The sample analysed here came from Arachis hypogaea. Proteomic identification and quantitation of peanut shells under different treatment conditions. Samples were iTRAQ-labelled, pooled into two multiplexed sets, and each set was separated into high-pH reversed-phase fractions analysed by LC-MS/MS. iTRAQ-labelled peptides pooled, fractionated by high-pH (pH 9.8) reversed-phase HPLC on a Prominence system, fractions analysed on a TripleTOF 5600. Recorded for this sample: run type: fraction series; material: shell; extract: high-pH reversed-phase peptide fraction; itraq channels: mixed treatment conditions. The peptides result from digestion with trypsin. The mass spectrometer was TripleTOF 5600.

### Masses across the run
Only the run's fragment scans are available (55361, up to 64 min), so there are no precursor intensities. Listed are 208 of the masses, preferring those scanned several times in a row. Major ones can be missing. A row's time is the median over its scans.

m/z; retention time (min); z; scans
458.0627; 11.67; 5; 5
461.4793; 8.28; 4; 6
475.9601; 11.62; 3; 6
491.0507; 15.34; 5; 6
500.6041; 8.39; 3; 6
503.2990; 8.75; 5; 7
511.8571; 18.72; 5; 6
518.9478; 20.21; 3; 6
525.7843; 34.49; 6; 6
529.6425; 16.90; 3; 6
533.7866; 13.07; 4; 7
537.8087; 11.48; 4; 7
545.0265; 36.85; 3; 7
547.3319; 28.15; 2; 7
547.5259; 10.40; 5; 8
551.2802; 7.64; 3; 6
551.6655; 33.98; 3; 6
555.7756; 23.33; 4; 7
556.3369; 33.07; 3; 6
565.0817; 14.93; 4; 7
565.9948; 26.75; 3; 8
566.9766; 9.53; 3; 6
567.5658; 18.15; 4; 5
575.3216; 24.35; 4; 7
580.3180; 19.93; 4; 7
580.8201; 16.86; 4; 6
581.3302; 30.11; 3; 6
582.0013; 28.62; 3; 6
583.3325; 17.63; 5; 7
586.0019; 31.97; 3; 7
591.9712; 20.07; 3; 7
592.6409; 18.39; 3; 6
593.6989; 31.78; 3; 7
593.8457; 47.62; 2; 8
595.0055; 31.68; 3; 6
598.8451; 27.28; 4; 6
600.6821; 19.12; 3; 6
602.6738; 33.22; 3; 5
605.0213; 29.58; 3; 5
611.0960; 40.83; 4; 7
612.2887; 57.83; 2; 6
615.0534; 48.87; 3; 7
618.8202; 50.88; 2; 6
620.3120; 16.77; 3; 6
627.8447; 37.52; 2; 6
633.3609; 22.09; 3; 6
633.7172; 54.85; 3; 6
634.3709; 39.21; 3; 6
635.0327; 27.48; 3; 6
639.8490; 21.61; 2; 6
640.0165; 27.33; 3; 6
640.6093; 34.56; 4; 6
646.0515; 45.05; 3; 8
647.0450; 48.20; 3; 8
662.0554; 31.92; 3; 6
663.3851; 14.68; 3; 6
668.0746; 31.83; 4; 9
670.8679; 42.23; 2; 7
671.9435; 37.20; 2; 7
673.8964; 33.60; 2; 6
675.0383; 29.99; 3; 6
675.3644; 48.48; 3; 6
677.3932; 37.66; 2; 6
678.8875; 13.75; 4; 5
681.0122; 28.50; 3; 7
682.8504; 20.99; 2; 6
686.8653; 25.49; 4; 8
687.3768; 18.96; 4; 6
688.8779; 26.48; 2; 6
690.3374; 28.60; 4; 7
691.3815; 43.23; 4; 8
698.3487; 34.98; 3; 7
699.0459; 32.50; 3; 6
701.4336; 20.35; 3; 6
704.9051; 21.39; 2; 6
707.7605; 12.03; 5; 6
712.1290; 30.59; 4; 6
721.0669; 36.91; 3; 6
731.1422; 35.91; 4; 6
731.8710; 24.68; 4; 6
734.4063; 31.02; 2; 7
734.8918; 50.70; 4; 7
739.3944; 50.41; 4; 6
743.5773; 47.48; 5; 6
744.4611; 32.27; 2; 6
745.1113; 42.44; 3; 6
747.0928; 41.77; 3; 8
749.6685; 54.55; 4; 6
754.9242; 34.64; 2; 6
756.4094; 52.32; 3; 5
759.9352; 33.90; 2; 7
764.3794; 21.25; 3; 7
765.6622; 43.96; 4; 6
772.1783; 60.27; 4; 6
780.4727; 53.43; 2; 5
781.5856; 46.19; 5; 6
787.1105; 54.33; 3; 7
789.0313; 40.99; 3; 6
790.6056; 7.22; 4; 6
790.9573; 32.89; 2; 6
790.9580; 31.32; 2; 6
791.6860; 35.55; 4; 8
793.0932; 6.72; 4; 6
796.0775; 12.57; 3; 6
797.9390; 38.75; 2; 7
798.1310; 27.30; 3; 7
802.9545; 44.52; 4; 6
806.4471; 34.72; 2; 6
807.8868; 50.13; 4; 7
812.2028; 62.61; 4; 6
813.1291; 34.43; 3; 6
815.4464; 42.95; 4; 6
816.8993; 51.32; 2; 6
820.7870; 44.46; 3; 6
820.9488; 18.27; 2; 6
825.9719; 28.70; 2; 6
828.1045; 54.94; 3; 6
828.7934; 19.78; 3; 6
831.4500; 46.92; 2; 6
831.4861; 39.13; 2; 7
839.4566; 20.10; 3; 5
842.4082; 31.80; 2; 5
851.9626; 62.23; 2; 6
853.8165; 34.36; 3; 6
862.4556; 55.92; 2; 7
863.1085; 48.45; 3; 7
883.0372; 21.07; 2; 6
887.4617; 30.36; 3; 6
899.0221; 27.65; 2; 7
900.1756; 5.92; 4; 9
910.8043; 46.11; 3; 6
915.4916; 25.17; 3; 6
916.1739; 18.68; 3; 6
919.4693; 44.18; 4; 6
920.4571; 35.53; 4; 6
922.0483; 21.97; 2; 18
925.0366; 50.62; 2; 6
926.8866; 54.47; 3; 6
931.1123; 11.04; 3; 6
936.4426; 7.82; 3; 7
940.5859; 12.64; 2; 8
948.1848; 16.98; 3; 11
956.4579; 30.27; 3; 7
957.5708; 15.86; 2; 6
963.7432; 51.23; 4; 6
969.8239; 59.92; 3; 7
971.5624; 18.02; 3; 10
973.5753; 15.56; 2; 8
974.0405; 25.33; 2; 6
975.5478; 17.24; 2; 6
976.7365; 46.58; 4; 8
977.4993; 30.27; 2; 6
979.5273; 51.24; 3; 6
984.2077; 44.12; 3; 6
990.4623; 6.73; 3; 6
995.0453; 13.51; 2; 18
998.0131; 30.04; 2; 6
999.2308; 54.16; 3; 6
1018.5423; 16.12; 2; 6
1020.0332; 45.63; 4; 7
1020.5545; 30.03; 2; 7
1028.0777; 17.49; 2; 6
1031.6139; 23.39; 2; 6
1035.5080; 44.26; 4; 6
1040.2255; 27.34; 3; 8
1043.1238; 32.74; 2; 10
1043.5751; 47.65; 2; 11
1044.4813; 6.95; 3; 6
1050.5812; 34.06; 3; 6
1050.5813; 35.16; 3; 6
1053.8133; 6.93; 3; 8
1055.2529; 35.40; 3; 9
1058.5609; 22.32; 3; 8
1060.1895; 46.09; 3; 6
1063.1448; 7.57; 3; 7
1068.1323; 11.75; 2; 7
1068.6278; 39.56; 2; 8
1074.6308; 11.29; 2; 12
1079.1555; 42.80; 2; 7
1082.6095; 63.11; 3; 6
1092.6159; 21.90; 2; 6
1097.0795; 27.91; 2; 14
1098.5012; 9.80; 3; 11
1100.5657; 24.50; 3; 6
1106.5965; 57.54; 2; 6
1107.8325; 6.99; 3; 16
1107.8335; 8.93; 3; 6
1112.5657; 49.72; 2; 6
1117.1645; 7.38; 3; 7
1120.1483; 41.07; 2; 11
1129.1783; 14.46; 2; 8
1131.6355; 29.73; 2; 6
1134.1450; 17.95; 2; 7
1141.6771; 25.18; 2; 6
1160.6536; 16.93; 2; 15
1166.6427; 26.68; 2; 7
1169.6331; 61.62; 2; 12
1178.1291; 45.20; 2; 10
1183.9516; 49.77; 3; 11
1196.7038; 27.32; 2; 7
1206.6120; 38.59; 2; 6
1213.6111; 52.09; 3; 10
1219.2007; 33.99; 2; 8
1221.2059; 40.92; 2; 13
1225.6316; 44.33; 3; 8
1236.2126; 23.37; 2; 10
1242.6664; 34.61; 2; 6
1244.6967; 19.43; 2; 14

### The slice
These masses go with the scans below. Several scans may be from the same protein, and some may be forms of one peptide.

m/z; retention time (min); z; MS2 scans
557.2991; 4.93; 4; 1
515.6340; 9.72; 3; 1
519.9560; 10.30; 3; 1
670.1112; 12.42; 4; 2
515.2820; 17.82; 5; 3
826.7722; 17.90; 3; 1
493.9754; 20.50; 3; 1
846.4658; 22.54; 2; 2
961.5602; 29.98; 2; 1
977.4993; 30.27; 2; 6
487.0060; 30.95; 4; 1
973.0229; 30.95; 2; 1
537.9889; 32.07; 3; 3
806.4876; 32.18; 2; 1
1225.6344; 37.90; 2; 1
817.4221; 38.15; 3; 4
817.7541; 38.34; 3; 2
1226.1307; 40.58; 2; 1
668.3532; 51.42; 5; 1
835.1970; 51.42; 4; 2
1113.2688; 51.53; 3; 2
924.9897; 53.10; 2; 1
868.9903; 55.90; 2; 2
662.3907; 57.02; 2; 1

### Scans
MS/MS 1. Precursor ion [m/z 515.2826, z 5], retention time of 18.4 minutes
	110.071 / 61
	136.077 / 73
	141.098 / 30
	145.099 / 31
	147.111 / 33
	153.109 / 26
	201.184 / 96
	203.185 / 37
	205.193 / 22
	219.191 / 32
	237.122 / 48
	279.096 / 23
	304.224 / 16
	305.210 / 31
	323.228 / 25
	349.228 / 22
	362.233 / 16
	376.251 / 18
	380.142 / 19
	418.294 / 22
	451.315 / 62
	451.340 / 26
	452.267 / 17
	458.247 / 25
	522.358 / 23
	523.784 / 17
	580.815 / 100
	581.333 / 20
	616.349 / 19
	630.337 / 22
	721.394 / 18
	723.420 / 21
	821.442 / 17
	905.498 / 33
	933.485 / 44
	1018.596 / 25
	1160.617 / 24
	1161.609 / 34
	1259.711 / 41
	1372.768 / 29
Best candidate: (+304.21)-LDYLDLYLVHWPMSAK(+304.21) (unlikely)
Source protein: NADP-dependent oxidoreductase domain-containing protein (Ahy_B07g088906, A0A444YFT9), if the peptide is right
Assignments: 580.815 [y7^2] | 136.077 [imm Y] | 451.315 [y1] | 110.071 [imm H] | 1259.711 [y8] | 305.210 [intact tag] | 1372.768 [y9] | 1160.617 [y7] | 522.358 [y2] | 630.337 [y8^2] | 418.294 [b1]

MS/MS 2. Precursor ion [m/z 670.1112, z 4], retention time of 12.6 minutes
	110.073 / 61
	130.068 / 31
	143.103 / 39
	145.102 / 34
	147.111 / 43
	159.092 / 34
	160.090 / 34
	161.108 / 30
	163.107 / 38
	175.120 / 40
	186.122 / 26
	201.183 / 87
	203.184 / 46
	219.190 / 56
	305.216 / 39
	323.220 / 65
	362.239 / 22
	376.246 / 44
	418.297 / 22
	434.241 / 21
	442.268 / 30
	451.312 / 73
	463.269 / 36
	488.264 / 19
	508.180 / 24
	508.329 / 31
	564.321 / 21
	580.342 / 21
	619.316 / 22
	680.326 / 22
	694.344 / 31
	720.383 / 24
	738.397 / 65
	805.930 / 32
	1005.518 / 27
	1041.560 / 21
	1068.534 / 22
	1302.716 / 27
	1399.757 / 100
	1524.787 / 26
Best candidate: (+304.21)-ASTSSLTDPNPNWSNRPPK(+304.21) (probable)
Source protein: MORF/ORRM1/DAG-like MORF domain-containing protein (Ahy_B04g069117, A0A444ZBR6)
Assignments: 1399.757 [y9] | 451.312 [y1] | 738.397 [b5] | 323.220 [y3^2] | 376.246 [b1] | 463.269 [b2] | 159.092 [imm W] | 805.930 [y11^2] | 1005.518 [y15-NH3^2] | 1302.716 [y8] | 720.383 [b5-H2O] | 564.321 [b3]

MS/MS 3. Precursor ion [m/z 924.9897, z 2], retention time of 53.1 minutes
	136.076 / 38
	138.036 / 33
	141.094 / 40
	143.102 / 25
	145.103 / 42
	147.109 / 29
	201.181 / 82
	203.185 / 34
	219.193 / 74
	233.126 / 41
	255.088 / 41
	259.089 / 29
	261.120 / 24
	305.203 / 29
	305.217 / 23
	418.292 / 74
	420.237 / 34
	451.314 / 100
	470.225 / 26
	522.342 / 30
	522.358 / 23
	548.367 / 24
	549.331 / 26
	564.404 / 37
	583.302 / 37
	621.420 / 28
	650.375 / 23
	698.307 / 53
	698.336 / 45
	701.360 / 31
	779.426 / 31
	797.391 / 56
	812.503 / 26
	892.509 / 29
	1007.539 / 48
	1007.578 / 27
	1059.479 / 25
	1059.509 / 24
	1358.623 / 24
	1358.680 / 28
Best candidate: no peptide assigned

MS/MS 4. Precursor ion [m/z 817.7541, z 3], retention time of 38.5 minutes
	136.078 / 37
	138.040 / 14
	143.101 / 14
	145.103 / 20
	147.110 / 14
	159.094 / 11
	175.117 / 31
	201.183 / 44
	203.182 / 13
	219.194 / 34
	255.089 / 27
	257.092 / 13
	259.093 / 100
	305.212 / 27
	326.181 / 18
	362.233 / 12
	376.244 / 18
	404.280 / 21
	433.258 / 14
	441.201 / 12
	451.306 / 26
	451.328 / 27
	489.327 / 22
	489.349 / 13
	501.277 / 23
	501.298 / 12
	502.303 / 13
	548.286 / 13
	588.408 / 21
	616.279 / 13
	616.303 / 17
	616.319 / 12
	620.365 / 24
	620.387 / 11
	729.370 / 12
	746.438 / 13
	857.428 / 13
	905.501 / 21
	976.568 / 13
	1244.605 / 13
Best candidate: (+304.21)-AIMIGDAMETGTVQIN(+0.98)SAPAR (probable)
Source protein: NADP-dependent glyceraldehyde-3-phosphate dehydrogenase (Ahy_B01g055207, A0A445AVK1)
Assignments: 175.117 [y1] | 620.365 [b3] | 501.277 [y5] | 489.327 [b2] | 905.501 [b6] | 326.181 [y3-NH3] | 376.244 [b1] | 616.303 [y6] | 857.428 [y8] | 729.370 [y7]

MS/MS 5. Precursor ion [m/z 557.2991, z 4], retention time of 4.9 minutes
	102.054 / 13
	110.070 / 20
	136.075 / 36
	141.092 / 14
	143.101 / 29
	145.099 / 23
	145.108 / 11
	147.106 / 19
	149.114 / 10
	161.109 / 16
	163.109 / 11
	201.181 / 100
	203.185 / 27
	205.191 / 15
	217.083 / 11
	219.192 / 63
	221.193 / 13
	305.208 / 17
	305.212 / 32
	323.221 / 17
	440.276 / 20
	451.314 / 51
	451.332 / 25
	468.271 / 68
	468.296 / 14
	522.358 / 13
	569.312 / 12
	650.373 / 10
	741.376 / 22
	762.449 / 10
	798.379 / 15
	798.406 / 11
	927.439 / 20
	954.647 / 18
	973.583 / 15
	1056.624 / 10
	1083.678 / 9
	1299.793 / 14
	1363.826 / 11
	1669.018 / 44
Best candidate: (+304.21)-YTGDGESEEAK(+304.21)K(+304.21) (confident)
Source protein: Fructose-bisphosphate aldolase (Ahy_A03g016352, A0A445E365)
Assignments: 468.271 [b1] | 451.314 [y1] | 136.075 [imm Y] | 305.212 [intact tag] | 741.376 [b4] | 440.276 [a1] | 927.439 [b6] | 954.647 [y3] | 1299.793 [y6] | 102.054 [imm E] | 798.406 [b5] | 1083.678 [y4]

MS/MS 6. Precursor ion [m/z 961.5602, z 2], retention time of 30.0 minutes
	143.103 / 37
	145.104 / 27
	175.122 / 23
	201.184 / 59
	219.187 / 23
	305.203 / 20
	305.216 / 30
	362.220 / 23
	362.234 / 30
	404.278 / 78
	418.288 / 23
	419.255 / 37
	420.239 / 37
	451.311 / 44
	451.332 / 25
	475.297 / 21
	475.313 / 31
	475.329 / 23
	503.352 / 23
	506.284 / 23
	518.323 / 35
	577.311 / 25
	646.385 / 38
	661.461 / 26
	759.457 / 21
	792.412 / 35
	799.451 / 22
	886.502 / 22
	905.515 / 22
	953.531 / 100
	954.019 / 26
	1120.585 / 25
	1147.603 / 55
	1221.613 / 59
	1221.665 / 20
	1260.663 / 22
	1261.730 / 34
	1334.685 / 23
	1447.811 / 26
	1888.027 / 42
Best candidate: (+304.21)-GIIITAYSPLGAQGTR (probable)
Source protein: NADP-dependent oxidoreductase domain-containing protein (Ahy_B07g088906, A0A444YFT9)
Assignments: 1221.613 [y12] | 475.313 [b2] | 305.216 [intact tag] | 362.234 [b1] | 1447.811 [y14] | 1120.585 [y11] | 175.122 [y1] | 1334.685 [y13] | 799.451 [y8]

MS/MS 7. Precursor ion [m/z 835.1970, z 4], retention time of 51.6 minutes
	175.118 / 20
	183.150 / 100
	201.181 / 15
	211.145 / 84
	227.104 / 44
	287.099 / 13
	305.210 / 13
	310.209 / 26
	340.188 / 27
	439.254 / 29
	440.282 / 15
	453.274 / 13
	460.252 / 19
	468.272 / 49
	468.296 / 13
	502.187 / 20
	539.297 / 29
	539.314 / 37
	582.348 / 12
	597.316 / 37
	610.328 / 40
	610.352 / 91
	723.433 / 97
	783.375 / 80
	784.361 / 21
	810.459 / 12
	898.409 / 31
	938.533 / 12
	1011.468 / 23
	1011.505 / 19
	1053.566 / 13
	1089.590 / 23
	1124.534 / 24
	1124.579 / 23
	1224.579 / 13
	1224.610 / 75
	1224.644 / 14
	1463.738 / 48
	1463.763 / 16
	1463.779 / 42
Best candidate: (+304.21)-YAAISQDNGLVPIVEPEILLDGEHGIDR (confident)
Source protein: Fructose-bisphosphate aldolase (Ahy_A03g016352, A0A445E365)
Assignments: 183.150 [internal PI-CO] | 723.433 [b4] | 610.352 [b3] | 211.145 [internal PI] | 783.375 [y7] | 1224.610 [b9] | 468.272 [b1] | 1463.738 [y13] | 227.104 [internal EP] | 610.328 [y11-H2O^2] | 597.316 [y5] | 539.314 [b2] | 898.409 [y8] | 439.254 [internal PIVE] | 340.188 [internal PEI] | 1011.468 [y9] | 1124.579 [y10] | 175.118 [y1] | 460.252 [y4] | 440.282 [a1] | 287.099 [internal DNG] | 1053.566 [b7] | 453.274 [internal PEIL] | 582.348 [a3] | 810.459 [b5] | 938.533 [b6]

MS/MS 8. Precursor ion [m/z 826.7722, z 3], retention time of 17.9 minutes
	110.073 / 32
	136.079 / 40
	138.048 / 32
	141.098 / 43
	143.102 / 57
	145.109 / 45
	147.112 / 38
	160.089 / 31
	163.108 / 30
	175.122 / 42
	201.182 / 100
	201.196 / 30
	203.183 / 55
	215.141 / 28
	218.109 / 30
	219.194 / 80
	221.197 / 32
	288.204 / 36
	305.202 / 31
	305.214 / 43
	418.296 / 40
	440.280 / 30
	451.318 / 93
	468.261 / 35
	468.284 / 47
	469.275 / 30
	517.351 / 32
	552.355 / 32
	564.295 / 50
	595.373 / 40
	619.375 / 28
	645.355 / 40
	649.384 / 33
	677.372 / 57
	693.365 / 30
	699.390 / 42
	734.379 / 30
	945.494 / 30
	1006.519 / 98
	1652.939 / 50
Best candidate: (+304.21)-DSGIGSQGITNSINMM(+15.99)TK(+304.21) (likely); or (+304.21)-DSGIGSQGITNSINM(+15.99)MTK(+304.21) (unlikely)
The peaks do not settle the modification site.
Source protein: NADP-dependent glyceraldehyde-3-phosphate dehydrogenase (Ahy_B01g055207, A0A445AVK1)
Assignments for the leading candidate: 1006.519 [b8] | 451.318 [y1] | 677.372 [b4] | 564.295 [b3] | 305.214 [intact tag] | 699.390 [y3] | 649.384 [a4] | 552.355 [y2]

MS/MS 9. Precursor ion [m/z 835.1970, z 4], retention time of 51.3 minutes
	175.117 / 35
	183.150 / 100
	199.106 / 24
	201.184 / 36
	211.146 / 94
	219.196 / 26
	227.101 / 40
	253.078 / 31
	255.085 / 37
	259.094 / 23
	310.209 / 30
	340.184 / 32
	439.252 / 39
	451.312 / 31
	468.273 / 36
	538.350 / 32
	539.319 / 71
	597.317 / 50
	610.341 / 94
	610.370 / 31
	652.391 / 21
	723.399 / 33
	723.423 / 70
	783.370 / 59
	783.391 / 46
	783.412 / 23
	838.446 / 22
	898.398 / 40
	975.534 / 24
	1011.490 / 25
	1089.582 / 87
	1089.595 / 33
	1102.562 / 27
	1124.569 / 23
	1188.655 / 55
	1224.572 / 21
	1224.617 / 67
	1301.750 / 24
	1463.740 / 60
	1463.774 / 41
The same precursor as scan 7 and at about the same time. Recurring here: that scan's b9, y1, y5, y7, y8, y9, y10 and y13.
Best candidate: (+304.21)-YAAISQDNGLVPIVEPEILLDGEHGIDR (probable)
Source protein: Fructose-bisphosphate aldolase (Ahy_A03g016352, A0A445E365)
Assignments: 610.341 [b3] | 539.319 [b2] | 723.423 [b4] | 1224.617 [b9] | 1463.740 [y13] | 783.370 [y7] | 597.317 [y5] | 898.398 [y8] | 439.252 [internal PIVE] | 468.273 [b1] | 175.117 [y1] | 340.184 [internal PEI] | 310.209 [internal LVP] | 1011.490 [y9] | 1124.569 [y10]
Probably mixed in: (+304.21)-RDGQTLNVLVTYDANSK(+304.21), 3+, precursor 834.80. Ions: 451.312 [y1] | 538.350 [y2] | 652.391 [y3] | 1089.595 [b7] | 1102.562 [y7] | 1188.655 [b8] | 1301.750 [b9]

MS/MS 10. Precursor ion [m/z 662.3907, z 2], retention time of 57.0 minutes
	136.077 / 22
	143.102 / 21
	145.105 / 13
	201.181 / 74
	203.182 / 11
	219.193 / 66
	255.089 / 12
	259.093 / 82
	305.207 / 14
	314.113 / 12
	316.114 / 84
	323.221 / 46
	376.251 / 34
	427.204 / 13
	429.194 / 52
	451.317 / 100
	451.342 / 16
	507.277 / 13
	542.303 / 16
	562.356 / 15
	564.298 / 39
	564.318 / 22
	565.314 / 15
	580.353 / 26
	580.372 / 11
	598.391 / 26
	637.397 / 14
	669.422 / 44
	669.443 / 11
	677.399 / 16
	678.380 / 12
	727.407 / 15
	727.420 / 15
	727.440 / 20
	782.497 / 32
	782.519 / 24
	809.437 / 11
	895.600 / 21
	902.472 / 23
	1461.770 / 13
Best candidate: no peptide assigned

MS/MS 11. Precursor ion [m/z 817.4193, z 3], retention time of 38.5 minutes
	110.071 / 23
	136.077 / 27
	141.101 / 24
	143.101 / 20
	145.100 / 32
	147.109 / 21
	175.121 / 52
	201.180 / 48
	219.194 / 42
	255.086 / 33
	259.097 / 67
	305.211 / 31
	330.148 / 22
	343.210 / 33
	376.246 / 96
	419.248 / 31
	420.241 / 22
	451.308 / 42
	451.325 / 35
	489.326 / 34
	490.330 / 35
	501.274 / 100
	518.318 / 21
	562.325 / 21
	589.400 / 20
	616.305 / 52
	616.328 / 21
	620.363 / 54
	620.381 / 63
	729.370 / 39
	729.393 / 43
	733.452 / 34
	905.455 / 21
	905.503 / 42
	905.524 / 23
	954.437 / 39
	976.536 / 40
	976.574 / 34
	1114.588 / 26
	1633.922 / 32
Compared with scan 4, this peptide measures about 1.00 Da lighter. The peaks in common include scan 4's b1, b2, b6, y1 and y5.
Best candidate: (+304.21)-AIMIGDAMETGTVQINSAPAR (probable)
Source protein: NADP-dependent glyceraldehyde-3-phosphate dehydrogenase (Ahy_B01g055207, A0A445AVK1)
Assignments: 501.274 [y5] | 376.246 [b1] | 620.381 [b3] | 175.121 [y1] | 905.503 [b6] | 976.536 [b7] | 733.452 [b4] | 489.326 [b2] | 343.210 [y3] | 305.211 [intact tag]

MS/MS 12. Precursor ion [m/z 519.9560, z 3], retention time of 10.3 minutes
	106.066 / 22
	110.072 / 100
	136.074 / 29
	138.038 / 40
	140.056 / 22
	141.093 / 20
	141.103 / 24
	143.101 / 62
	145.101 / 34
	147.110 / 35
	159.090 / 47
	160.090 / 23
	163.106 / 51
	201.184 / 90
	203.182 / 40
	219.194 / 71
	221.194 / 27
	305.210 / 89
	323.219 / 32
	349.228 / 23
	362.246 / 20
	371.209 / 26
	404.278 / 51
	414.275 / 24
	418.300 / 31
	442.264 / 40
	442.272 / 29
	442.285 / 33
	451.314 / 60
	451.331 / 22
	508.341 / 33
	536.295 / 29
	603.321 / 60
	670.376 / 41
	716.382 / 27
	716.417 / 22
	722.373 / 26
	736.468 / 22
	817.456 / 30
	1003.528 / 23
Best candidate: (+304.21)-HIDATLGSGNLR (likely)
Source protein: MOB kinase activator-like (Ahy_B10g100306, A0A444WW98), if the peptide is right
Assignments: 110.072 [imm H] | 603.321 [y6] | 670.376 [b3] | 817.456 [y8] | 442.272 [b1] | 371.209 [b4^2] | 414.275 [a1] | 1003.528 [y10] | 716.417 [y7]

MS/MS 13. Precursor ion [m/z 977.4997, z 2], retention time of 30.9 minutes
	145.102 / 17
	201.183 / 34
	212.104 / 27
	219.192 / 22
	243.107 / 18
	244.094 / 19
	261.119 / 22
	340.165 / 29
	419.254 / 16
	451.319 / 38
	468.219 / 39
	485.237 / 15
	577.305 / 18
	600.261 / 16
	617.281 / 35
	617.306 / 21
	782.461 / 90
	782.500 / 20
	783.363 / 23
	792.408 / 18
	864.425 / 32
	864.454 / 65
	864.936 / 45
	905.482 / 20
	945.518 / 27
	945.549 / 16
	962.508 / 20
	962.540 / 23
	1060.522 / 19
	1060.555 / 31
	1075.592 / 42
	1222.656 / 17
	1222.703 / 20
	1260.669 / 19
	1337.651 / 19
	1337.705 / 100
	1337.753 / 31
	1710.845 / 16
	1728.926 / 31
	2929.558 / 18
Best candidate: (+42.01)-ALPNQQTVDYPSFK(+304.21) (probable)
Source protein: GTP-binding nuclear protein (Ahy_A08g040852, A0A445C0U3)
Assignments: 782.461 [y4] | 864.454 [y12^2] | 468.219 [internal PNQQ] | 451.319 [y1] | 1060.555 [y6] | 1260.669 [y8] | 945.549 [y5] | 1710.845 [y12-NH3]

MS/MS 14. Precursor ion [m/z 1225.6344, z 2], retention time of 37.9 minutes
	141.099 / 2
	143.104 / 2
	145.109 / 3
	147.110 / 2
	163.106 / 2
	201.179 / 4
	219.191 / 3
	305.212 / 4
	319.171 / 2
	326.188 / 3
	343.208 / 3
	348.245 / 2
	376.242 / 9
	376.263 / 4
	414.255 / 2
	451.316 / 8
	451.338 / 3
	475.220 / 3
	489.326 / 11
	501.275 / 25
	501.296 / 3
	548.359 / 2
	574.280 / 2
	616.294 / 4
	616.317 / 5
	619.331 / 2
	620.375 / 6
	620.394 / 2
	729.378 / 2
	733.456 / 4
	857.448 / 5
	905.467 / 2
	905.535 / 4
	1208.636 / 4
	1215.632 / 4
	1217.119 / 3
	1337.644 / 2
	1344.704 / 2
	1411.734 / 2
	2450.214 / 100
Same neutral mass as scan 11, in a different charge state. Shared peaks include scan 11's b2, b3, b4, y3 and y5.
Best candidate: (+304.21)-AIMIGDAMETGTVQINSAPAR (probable)
Source protein: NADP-dependent glyceraldehyde-3-phosphate dehydrogenase (Ahy_B01g055207, A0A445AVK1)
Assignments: 501.275 [y5] | 489.326 [b2] | 620.375 [b3] | 305.212 [intact tag] | 733.456 [b4] | 1217.119 [p-NH3^2] | 343.208 [y3] | 326.188 [y3-NH3]

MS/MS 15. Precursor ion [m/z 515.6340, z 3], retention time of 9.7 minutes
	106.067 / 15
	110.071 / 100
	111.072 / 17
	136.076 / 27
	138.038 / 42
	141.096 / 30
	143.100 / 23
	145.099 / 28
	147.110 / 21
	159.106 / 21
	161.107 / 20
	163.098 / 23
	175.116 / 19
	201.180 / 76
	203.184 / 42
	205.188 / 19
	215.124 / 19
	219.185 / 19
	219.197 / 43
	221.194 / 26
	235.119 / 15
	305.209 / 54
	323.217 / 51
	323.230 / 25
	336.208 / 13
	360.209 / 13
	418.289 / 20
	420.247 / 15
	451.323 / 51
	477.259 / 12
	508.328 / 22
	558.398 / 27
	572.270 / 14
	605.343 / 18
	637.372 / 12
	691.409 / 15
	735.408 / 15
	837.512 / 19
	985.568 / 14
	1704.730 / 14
Best candidate: no confident match

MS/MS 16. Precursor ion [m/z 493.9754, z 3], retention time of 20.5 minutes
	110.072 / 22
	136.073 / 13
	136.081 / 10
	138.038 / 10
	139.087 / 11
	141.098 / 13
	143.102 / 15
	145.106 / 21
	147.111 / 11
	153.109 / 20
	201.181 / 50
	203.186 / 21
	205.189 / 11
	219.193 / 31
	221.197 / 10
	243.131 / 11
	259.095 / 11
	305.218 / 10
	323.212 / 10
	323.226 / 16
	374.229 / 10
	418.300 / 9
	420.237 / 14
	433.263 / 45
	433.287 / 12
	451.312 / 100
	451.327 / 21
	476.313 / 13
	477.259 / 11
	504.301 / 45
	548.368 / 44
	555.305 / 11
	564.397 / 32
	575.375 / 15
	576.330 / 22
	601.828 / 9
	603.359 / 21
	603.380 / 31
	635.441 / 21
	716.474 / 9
Best candidate: (+304.21)-QAVIEAIK(+304.21) (confident)
Source protein: NADP-dependent oxidoreductase domain-containing protein (Ahy_B07g088906, A0A444YFT9)
Assignments: 451.312 [y1] | 504.301 [b2] | 433.263 [b1] | 564.397 [y2] | 603.380 [b3] | 635.441 [y3] | 575.375 [a3] | 476.313 [a2] | 374.229 [y4-NH3^2] | 716.474 [b4]

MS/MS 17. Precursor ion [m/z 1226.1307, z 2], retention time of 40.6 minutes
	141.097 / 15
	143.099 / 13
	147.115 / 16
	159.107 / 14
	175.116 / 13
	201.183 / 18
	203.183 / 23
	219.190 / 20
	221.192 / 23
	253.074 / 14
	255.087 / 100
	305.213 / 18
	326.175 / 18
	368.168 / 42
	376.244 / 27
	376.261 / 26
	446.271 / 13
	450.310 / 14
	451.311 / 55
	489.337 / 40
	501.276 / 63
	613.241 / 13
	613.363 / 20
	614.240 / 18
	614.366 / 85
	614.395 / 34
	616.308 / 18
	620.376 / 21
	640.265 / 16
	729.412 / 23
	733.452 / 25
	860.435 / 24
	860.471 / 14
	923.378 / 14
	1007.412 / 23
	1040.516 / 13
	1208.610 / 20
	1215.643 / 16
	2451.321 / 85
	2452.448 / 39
The same neutral mass as scan 4, at another charge, but 2 min later. Shared peaks include scan 4's b1, b2, b3, y1, y5 and y6.
Best candidate: (+304.21)-AIMIGDAMETGTVQIN(+0.98)SAPAR (probable)
Source protein: NADP-dependent glyceraldehyde-3-phosphate dehydrogenase (Ahy_B01g055207, A0A445AVK1)
Assignments: 501.276 [y5] | 489.337 [b2] | 376.244 [b1] | 733.452 [b4] | 620.376 [b3] | 305.213 [intact tag] | 616.308 [y6] | 1215.643 [y12] | 175.116 [y1]

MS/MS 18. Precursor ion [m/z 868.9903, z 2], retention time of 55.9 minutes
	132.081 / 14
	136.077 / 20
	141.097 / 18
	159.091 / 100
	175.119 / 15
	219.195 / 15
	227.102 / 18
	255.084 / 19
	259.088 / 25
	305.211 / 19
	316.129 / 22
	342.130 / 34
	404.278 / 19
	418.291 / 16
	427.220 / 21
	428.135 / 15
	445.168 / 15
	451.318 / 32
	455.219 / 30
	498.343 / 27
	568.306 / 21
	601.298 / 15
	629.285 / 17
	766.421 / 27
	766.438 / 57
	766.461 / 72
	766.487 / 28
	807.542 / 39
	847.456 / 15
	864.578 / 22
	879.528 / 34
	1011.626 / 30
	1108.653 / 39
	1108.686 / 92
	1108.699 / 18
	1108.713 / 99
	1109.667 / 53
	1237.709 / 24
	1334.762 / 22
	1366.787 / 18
Best candidate: IAWEEPFGPVLPLIR (confident)
Source protein: NADP-dependent glyceraldehyde-3-phosphate dehydrogenase (Ahy_B01g055207, A0A445AVK1)
Assignments: 159.091 [imm W] | 1108.686 [y10] | 807.542 [y7] | 1011.626 [y9] | 498.343 [y4] | 1237.709 [y11] | 864.578 [y8] | 404.278 [y7^2] | 1366.787 [y12] | 629.285 [b5] | 175.119 [y1] | 445.168 [internal WEE] | 601.298 [a5]

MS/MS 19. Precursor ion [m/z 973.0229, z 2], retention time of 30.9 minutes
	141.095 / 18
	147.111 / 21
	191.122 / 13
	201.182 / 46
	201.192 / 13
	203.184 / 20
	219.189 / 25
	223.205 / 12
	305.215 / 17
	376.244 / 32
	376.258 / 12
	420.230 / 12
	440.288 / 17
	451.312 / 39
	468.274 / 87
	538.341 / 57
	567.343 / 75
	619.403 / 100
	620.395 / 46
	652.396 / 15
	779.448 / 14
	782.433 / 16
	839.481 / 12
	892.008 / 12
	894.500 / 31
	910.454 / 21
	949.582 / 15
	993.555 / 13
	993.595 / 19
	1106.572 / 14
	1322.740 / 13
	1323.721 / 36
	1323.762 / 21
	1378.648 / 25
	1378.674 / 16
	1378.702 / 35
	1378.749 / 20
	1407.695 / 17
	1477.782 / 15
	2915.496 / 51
Best candidate: (+304.21)-YVPDMPVWDSK(+304.21) (confident)
Source protein: Cyclase family protein (Ahy_A09g042167, A0A445BEY7)
Assignments: 468.274 [b1] | 567.343 [b2] | 538.341 [y2] | 451.312 [y1] | 1378.702 [y9] | 910.454 [b5] | 1407.695 [b9] | 440.288 [a1] | 1477.782 [y10] | 1106.572 [b7]

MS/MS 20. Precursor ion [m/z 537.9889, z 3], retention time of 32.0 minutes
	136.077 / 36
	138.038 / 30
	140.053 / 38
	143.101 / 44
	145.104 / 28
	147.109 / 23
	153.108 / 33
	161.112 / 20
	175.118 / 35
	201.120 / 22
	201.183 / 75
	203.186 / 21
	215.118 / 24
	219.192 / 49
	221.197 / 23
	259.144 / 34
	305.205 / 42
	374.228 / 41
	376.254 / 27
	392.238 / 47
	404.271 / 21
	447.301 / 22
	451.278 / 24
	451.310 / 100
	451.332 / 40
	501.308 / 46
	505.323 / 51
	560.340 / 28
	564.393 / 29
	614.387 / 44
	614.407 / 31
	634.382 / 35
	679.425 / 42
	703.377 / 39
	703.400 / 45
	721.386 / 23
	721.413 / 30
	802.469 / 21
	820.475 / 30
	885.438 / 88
Best candidate: (+304.21)-SIESVLDLK(+304.21) (confident)
Source protein: Large ribosomal subunit protein uL6 N-terminal domain-containing protein (Ahy_B03g063498, A0A444ZXL4)
Assignments: 451.310 [y1] | 505.323 [b2] | 392.238 [b1] | 703.400 [b4-H2O] | 679.425 [y3] | 634.382 [b3] | 721.413 [b4] | 820.475 [b5] | 564.393 [y2] | 802.469 [b5-H2O]

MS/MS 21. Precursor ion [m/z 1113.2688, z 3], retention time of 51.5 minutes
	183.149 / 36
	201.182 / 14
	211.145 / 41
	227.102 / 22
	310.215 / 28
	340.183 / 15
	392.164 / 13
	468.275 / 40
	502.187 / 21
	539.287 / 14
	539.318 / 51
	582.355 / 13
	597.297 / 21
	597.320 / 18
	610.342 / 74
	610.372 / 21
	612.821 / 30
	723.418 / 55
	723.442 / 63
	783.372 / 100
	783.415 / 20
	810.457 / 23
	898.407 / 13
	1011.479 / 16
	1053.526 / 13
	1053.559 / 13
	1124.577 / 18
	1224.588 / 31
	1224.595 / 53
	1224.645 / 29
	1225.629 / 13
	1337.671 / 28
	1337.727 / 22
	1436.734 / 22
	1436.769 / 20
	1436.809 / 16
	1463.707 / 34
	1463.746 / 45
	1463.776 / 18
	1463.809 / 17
Same neutral mass as scan 7, at another charge and at about the same time. Shared peaks include that scan's b7, b9, y5, y7, y8, y9, y10 and y13.
Best candidate: (+304.21)-YAAISQDNGLVPIVEPEILLDGEHGIDR (confident)
Source protein: Fructose-bisphosphate aldolase (Ahy_A03g016352, A0A445E365)
Assignments: 783.372 [y7] | 610.342 [b3] | 723.442 [b4] | 1224.595 [b9] | 539.318 [b2] | 1463.746 [y13] | 211.145 [internal PI] | 468.275 [b1] | 183.149 [internal PI-CO] | 310.215 [internal LVP] | 810.457 [b5] | 227.102 [internal EP] | 1436.769 [b11] | 1124.577 [y10] | 597.320 [y5] | 1011.479 [y9] | 1053.559 [b7] | 582.355 [a3] | 898.407 [y8]

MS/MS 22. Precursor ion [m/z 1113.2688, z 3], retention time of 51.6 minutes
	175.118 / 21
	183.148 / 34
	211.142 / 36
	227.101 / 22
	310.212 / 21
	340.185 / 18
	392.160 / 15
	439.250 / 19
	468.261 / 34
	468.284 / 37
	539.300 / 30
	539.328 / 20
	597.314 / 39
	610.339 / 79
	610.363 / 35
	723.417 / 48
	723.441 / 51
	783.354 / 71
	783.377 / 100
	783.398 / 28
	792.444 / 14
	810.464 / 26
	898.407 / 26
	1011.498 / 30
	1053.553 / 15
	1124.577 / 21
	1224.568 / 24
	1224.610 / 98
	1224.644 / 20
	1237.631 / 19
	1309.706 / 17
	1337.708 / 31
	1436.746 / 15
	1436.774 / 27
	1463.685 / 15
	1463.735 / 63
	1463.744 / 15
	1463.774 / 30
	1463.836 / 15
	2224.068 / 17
The same precursor as scan 21 and at about the same time. The peaks in common include scan 21's b9, b11, y5, y7, y8, y9, y10 and y13.
Best candidate: (+304.21)-YAAISQDNGLVPIVEPEILLDGEHGIDR (confident)
Source protein: Fructose-bisphosphate aldolase (Ahy_A03g016352, A0A445E365)
Assignments: 783.377 [y7] | 1224.610 [b9] | 610.339 [b3] | 723.441 [b4] | 597.314 [y5] | 468.284 [b1] | 1337.708 [b10] | 1011.498 [y9] | 1436.774 [b11] | 810.464 [b5] | 898.407 [y8] | 227.101 [internal EP] | 310.212 [internal LVP] | 1124.577 [y10] | 175.118 [y1] | 1237.631 [y11] | 340.185 [internal PEI] | 1309.706 [a10] | 1463.744 [y13] | 1053.553 [b7] | 792.444 [b5-H2O]

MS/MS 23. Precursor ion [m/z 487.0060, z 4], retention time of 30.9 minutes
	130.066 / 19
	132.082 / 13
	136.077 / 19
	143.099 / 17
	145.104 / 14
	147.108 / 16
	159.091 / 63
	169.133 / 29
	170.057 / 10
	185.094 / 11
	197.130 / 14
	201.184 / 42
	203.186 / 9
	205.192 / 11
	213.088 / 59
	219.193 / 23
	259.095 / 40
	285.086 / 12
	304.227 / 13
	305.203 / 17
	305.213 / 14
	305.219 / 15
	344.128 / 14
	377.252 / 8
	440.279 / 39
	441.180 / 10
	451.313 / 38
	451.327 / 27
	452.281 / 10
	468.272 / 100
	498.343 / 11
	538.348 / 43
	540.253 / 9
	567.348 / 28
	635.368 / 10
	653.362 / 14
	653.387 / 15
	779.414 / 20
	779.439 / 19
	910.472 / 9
Same neutral mass as scan 19, at another charge and at about the same time. Recurring here: scan 19's b1, b2, b5, y1 and y2.
Best candidate: (+304.21)-YVPDMPVWDSK(+304.21) (confident)
Source protein: Cyclase family protein (Ahy_A09g042167, A0A445BEY7)
Assignments: 468.272 [b1] | 159.091 [imm W] | 538.348 [y2] | 440.279 [a1] | 451.313 [y1] | 169.133 [internal VP-CO] | 567.348 [b2] | 779.414 [b4] | 136.077 [imm Y] | 653.387 [y3] | 305.213 [intact tag] | 197.130 [internal VP] | 344.128 [internal PDM] | 635.368 [y3-H2O] | 441.180 [internal PDMP] | 910.472 [b5]

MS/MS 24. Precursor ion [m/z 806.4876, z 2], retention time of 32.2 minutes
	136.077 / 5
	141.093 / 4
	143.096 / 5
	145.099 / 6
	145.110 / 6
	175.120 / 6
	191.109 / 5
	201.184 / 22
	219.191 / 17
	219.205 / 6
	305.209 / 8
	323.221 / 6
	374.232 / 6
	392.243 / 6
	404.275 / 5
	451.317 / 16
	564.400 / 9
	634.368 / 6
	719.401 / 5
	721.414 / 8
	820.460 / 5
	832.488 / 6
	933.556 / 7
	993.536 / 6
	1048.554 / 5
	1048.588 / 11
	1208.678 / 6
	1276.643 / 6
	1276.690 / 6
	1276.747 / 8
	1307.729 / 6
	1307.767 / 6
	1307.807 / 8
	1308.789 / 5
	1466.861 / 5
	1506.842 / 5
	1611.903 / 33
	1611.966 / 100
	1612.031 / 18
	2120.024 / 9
The same neutral mass as scan 20, in a different charge state and at about the same time. The peaks in common include scan 20's b1, b3, b4, b5, y1 and y2.
Best candidate: (+304.21)-SIESVLDLK(+304.21) (confident)
Source protein: Large ribosomal subunit protein uL6 N-terminal domain-containing protein (Ahy_B03g063498, A0A444ZXL4)
Assignments: 1611.966 [p] | 451.317 [y1] | 1048.588 [b7] | 564.400 [y2] | 305.209 [intact tag] | 721.414 [b4] | 933.556 [b6] | 392.243 [b1] | 634.368 [b3] | 820.460 [b5]

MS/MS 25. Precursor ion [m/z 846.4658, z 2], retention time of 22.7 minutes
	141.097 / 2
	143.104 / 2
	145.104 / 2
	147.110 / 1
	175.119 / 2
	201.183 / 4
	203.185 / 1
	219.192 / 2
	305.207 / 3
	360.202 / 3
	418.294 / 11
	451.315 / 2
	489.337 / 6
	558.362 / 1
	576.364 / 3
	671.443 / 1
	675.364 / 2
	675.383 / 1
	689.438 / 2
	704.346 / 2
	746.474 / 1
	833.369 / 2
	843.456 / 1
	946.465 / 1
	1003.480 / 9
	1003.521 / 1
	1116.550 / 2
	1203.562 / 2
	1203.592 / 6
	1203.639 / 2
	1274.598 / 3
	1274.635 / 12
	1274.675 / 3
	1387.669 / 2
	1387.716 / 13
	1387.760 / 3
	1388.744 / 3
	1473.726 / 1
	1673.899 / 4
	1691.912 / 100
Best candidate: (+304.21)-LASIGLENTEANR (confident)
Source protein: Fructose-bisphosphate aldolase (Ahy_A03g016352, A0A445E365)
Assignments: 1691.912 [p] | 1274.635 [y12] | 418.294 [b1] | 1003.480 [y9] | 489.337 [b2] | 1203.592 [y11] | 576.364 [b3] | 360.202 [y3] | 1116.550 [y10] | 689.438 [b4] | 175.119 [y1] | 704.346 [y6] | 833.369 [y7] | 746.474 [b5] | 946.465 [y8] | 671.443 [b4-H2O] | 558.362 [b3-H2O]

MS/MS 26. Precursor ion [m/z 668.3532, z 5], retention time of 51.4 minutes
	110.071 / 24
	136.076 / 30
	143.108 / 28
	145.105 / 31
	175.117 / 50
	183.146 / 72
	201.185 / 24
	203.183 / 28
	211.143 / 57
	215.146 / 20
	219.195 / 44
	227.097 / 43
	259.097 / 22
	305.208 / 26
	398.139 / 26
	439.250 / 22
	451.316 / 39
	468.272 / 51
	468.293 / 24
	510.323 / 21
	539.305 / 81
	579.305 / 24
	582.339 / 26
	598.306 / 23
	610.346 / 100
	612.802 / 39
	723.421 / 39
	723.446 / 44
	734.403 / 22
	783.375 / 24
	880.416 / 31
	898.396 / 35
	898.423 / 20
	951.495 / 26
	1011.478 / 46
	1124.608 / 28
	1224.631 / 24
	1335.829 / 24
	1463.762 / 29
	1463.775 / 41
The same neutral mass as scan 7, in a different charge state and at about the same time. Recurring here: that scan's b3, b4, b9, y1, y7, y8, y9 and y13.
Best candidate: (+304.21)-YAAISQDNGLVPIVEPEILLDGEHGIDR (probable)
Source protein: Fructose-bisphosphate aldolase (Ahy_A03g016352, A0A445E365)
Assignments: 610.346 [b3] | 539.305 [b2] | 183.146 [internal PI-CO] | 211.143 [internal PI] | 468.272 [b1] | 175.117 [y1] | 1011.478 [y9] | 723.446 [b4] | 898.396 [y8] | 136.076 [imm Y] | 1463.762 [y13] | 305.208 [intact tag] | 951.495 [y17^2] | 110.071 [imm H] | 783.375 [y7] | 579.305 [y5-H2O] | 1224.631 [b9] | 439.250 [internal PIVE]

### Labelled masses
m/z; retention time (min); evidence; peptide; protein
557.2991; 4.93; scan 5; (+304.21)-YTGDGESEEAK(+304.21)K(+304.21); Fructose-bisphosphate aldolase (A0A445E365)
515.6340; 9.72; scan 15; no label; -
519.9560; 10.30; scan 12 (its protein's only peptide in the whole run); (+304.21)-HIDATLGSGNLR (uncertain); MOB kinase activator-like (A0A444WW98), if the peptide is right (rests on one peptide)
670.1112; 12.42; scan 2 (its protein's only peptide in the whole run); (+304.21)-ASTSSLTDPNPNWSNRPPK(+304.21); MORF/ORRM1/DAG-like MORF domain-containing protein (A0A444ZBR6) (rests on one peptide)
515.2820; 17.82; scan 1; (+304.21)-LDYLDLYLVHWPMSAK(+304.21) (only a guess); NADP-dependent oxidoreductase domain-containing protein (A0A444YFT9), if the peptide is right
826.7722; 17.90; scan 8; (+304.21)-DSGIGSQGITNSINMM(+15.99)TK(+304.21) (site uncertain); NADP-dependent glyceraldehyde-3-phosphate dehydrogenase (A0A445AVK1)
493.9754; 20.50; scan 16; (+304.21)-QAVIEAIK(+304.21); NADP-dependent oxidoreductase domain-containing protein (A0A444YFT9)
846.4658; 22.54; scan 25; (+304.21)-LASIGLENTEANR; Fructose-bisphosphate aldolase (A0A445E365)
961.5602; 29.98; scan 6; (+304.21)-GIIITAYSPLGAQGTR; NADP-dependent oxidoreductase domain-containing protein (A0A444YFT9)
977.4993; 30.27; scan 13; (+42.01)-ALPNQQTVDYPSFK(+304.21); GTP-binding nuclear protein (A0A445C0U3)
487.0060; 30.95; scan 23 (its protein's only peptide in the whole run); (+304.21)-YVPDMPVWDSK(+304.21); Cyclase family protein (A0A445BEY7) (rests on one peptide)
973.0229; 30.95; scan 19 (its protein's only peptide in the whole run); (+304.21)-YVPDMPVWDSK(+304.21); Cyclase family protein (A0A445BEY7) (rests on one peptide)
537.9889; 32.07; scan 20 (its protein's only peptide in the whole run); (+304.21)-SIESVLDLK(+304.21); Large ribosomal subunit protein uL6 N-terminal domain-containing protein (A0A444ZXL4) (rests on one peptide)
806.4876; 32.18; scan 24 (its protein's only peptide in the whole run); (+304.21)-SIESVLDLK(+304.21); Large ribosomal subunit protein uL6 N-terminal domain-containing protein (A0A444ZXL4) (rests on one peptide)
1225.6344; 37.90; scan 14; (+304.21)-AIMIGDAMETGTVQINSAPAR; NADP-dependent glyceraldehyde-3-phosphate dehydrogenase (A0A445AVK1)
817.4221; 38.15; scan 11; (+304.21)-AIMIGDAMETGTVQINSAPAR; NADP-dependent glyceraldehyde-3-phosphate dehydrogenase (A0A445AVK1)
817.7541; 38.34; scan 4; (+304.21)-AIMIGDAMETGTVQIN(+0.98)SAPAR; NADP-dependent glyceraldehyde-3-phosphate dehydrogenase (A0A445AVK1)
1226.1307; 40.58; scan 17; (+304.21)-AIMIGDAMETGTVQIN(+0.98)SAPAR; NADP-dependent glyceraldehyde-3-phosphate dehydrogenase (A0A445AVK1)
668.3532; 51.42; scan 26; (+304.21)-YAAISQDNGLVPIVEPEILLDGEHGIDR; Fructose-bisphosphate aldolase (A0A445E365)
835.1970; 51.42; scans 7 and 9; (+304.21)-YAAISQDNGLVPIVEPEILLDGEHGIDR; Fructose-bisphosphate aldolase (A0A445E365)
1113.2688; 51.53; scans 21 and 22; (+304.21)-YAAISQDNGLVPIVEPEILLDGEHGIDR; Fructose-bisphosphate aldolase (A0A445E365)
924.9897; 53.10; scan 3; no label; -
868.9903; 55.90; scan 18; IAWEEPFGPVLPLIR; NADP-dependent glyceraldehyde-3-phosphate dehydrogenase (A0A445AVK1)
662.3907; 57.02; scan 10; no label; -

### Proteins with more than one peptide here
- Scans 4, 8, 11, 14, 17 and 18: 3 peptides of NADP-dependent glyceraldehyde-3-phosphate dehydrogenase (Ahy_B01g055207, A0A445AVK1). These scans cover residues 387-401, 431-451 and 463-480 of its 496 residues.
- Scans 5, 7, 9, 21, 22, 25 and 26: 3 peptides of Fructose-bisphosphate aldolase (Ahy_A03g016352, A0A445E365). These scans cover residues 87-99, 215-242 and 382-393 of its 402 residues.
- Scans 6 and 16: 2 peptides of NADP-dependent oxidoreductase domain-containing protein (Ahy_B07g088906, A0A444YFT9). These scans cover residues 39-46 and 209-224 of its 318 residues. Scan 1 may belong here too.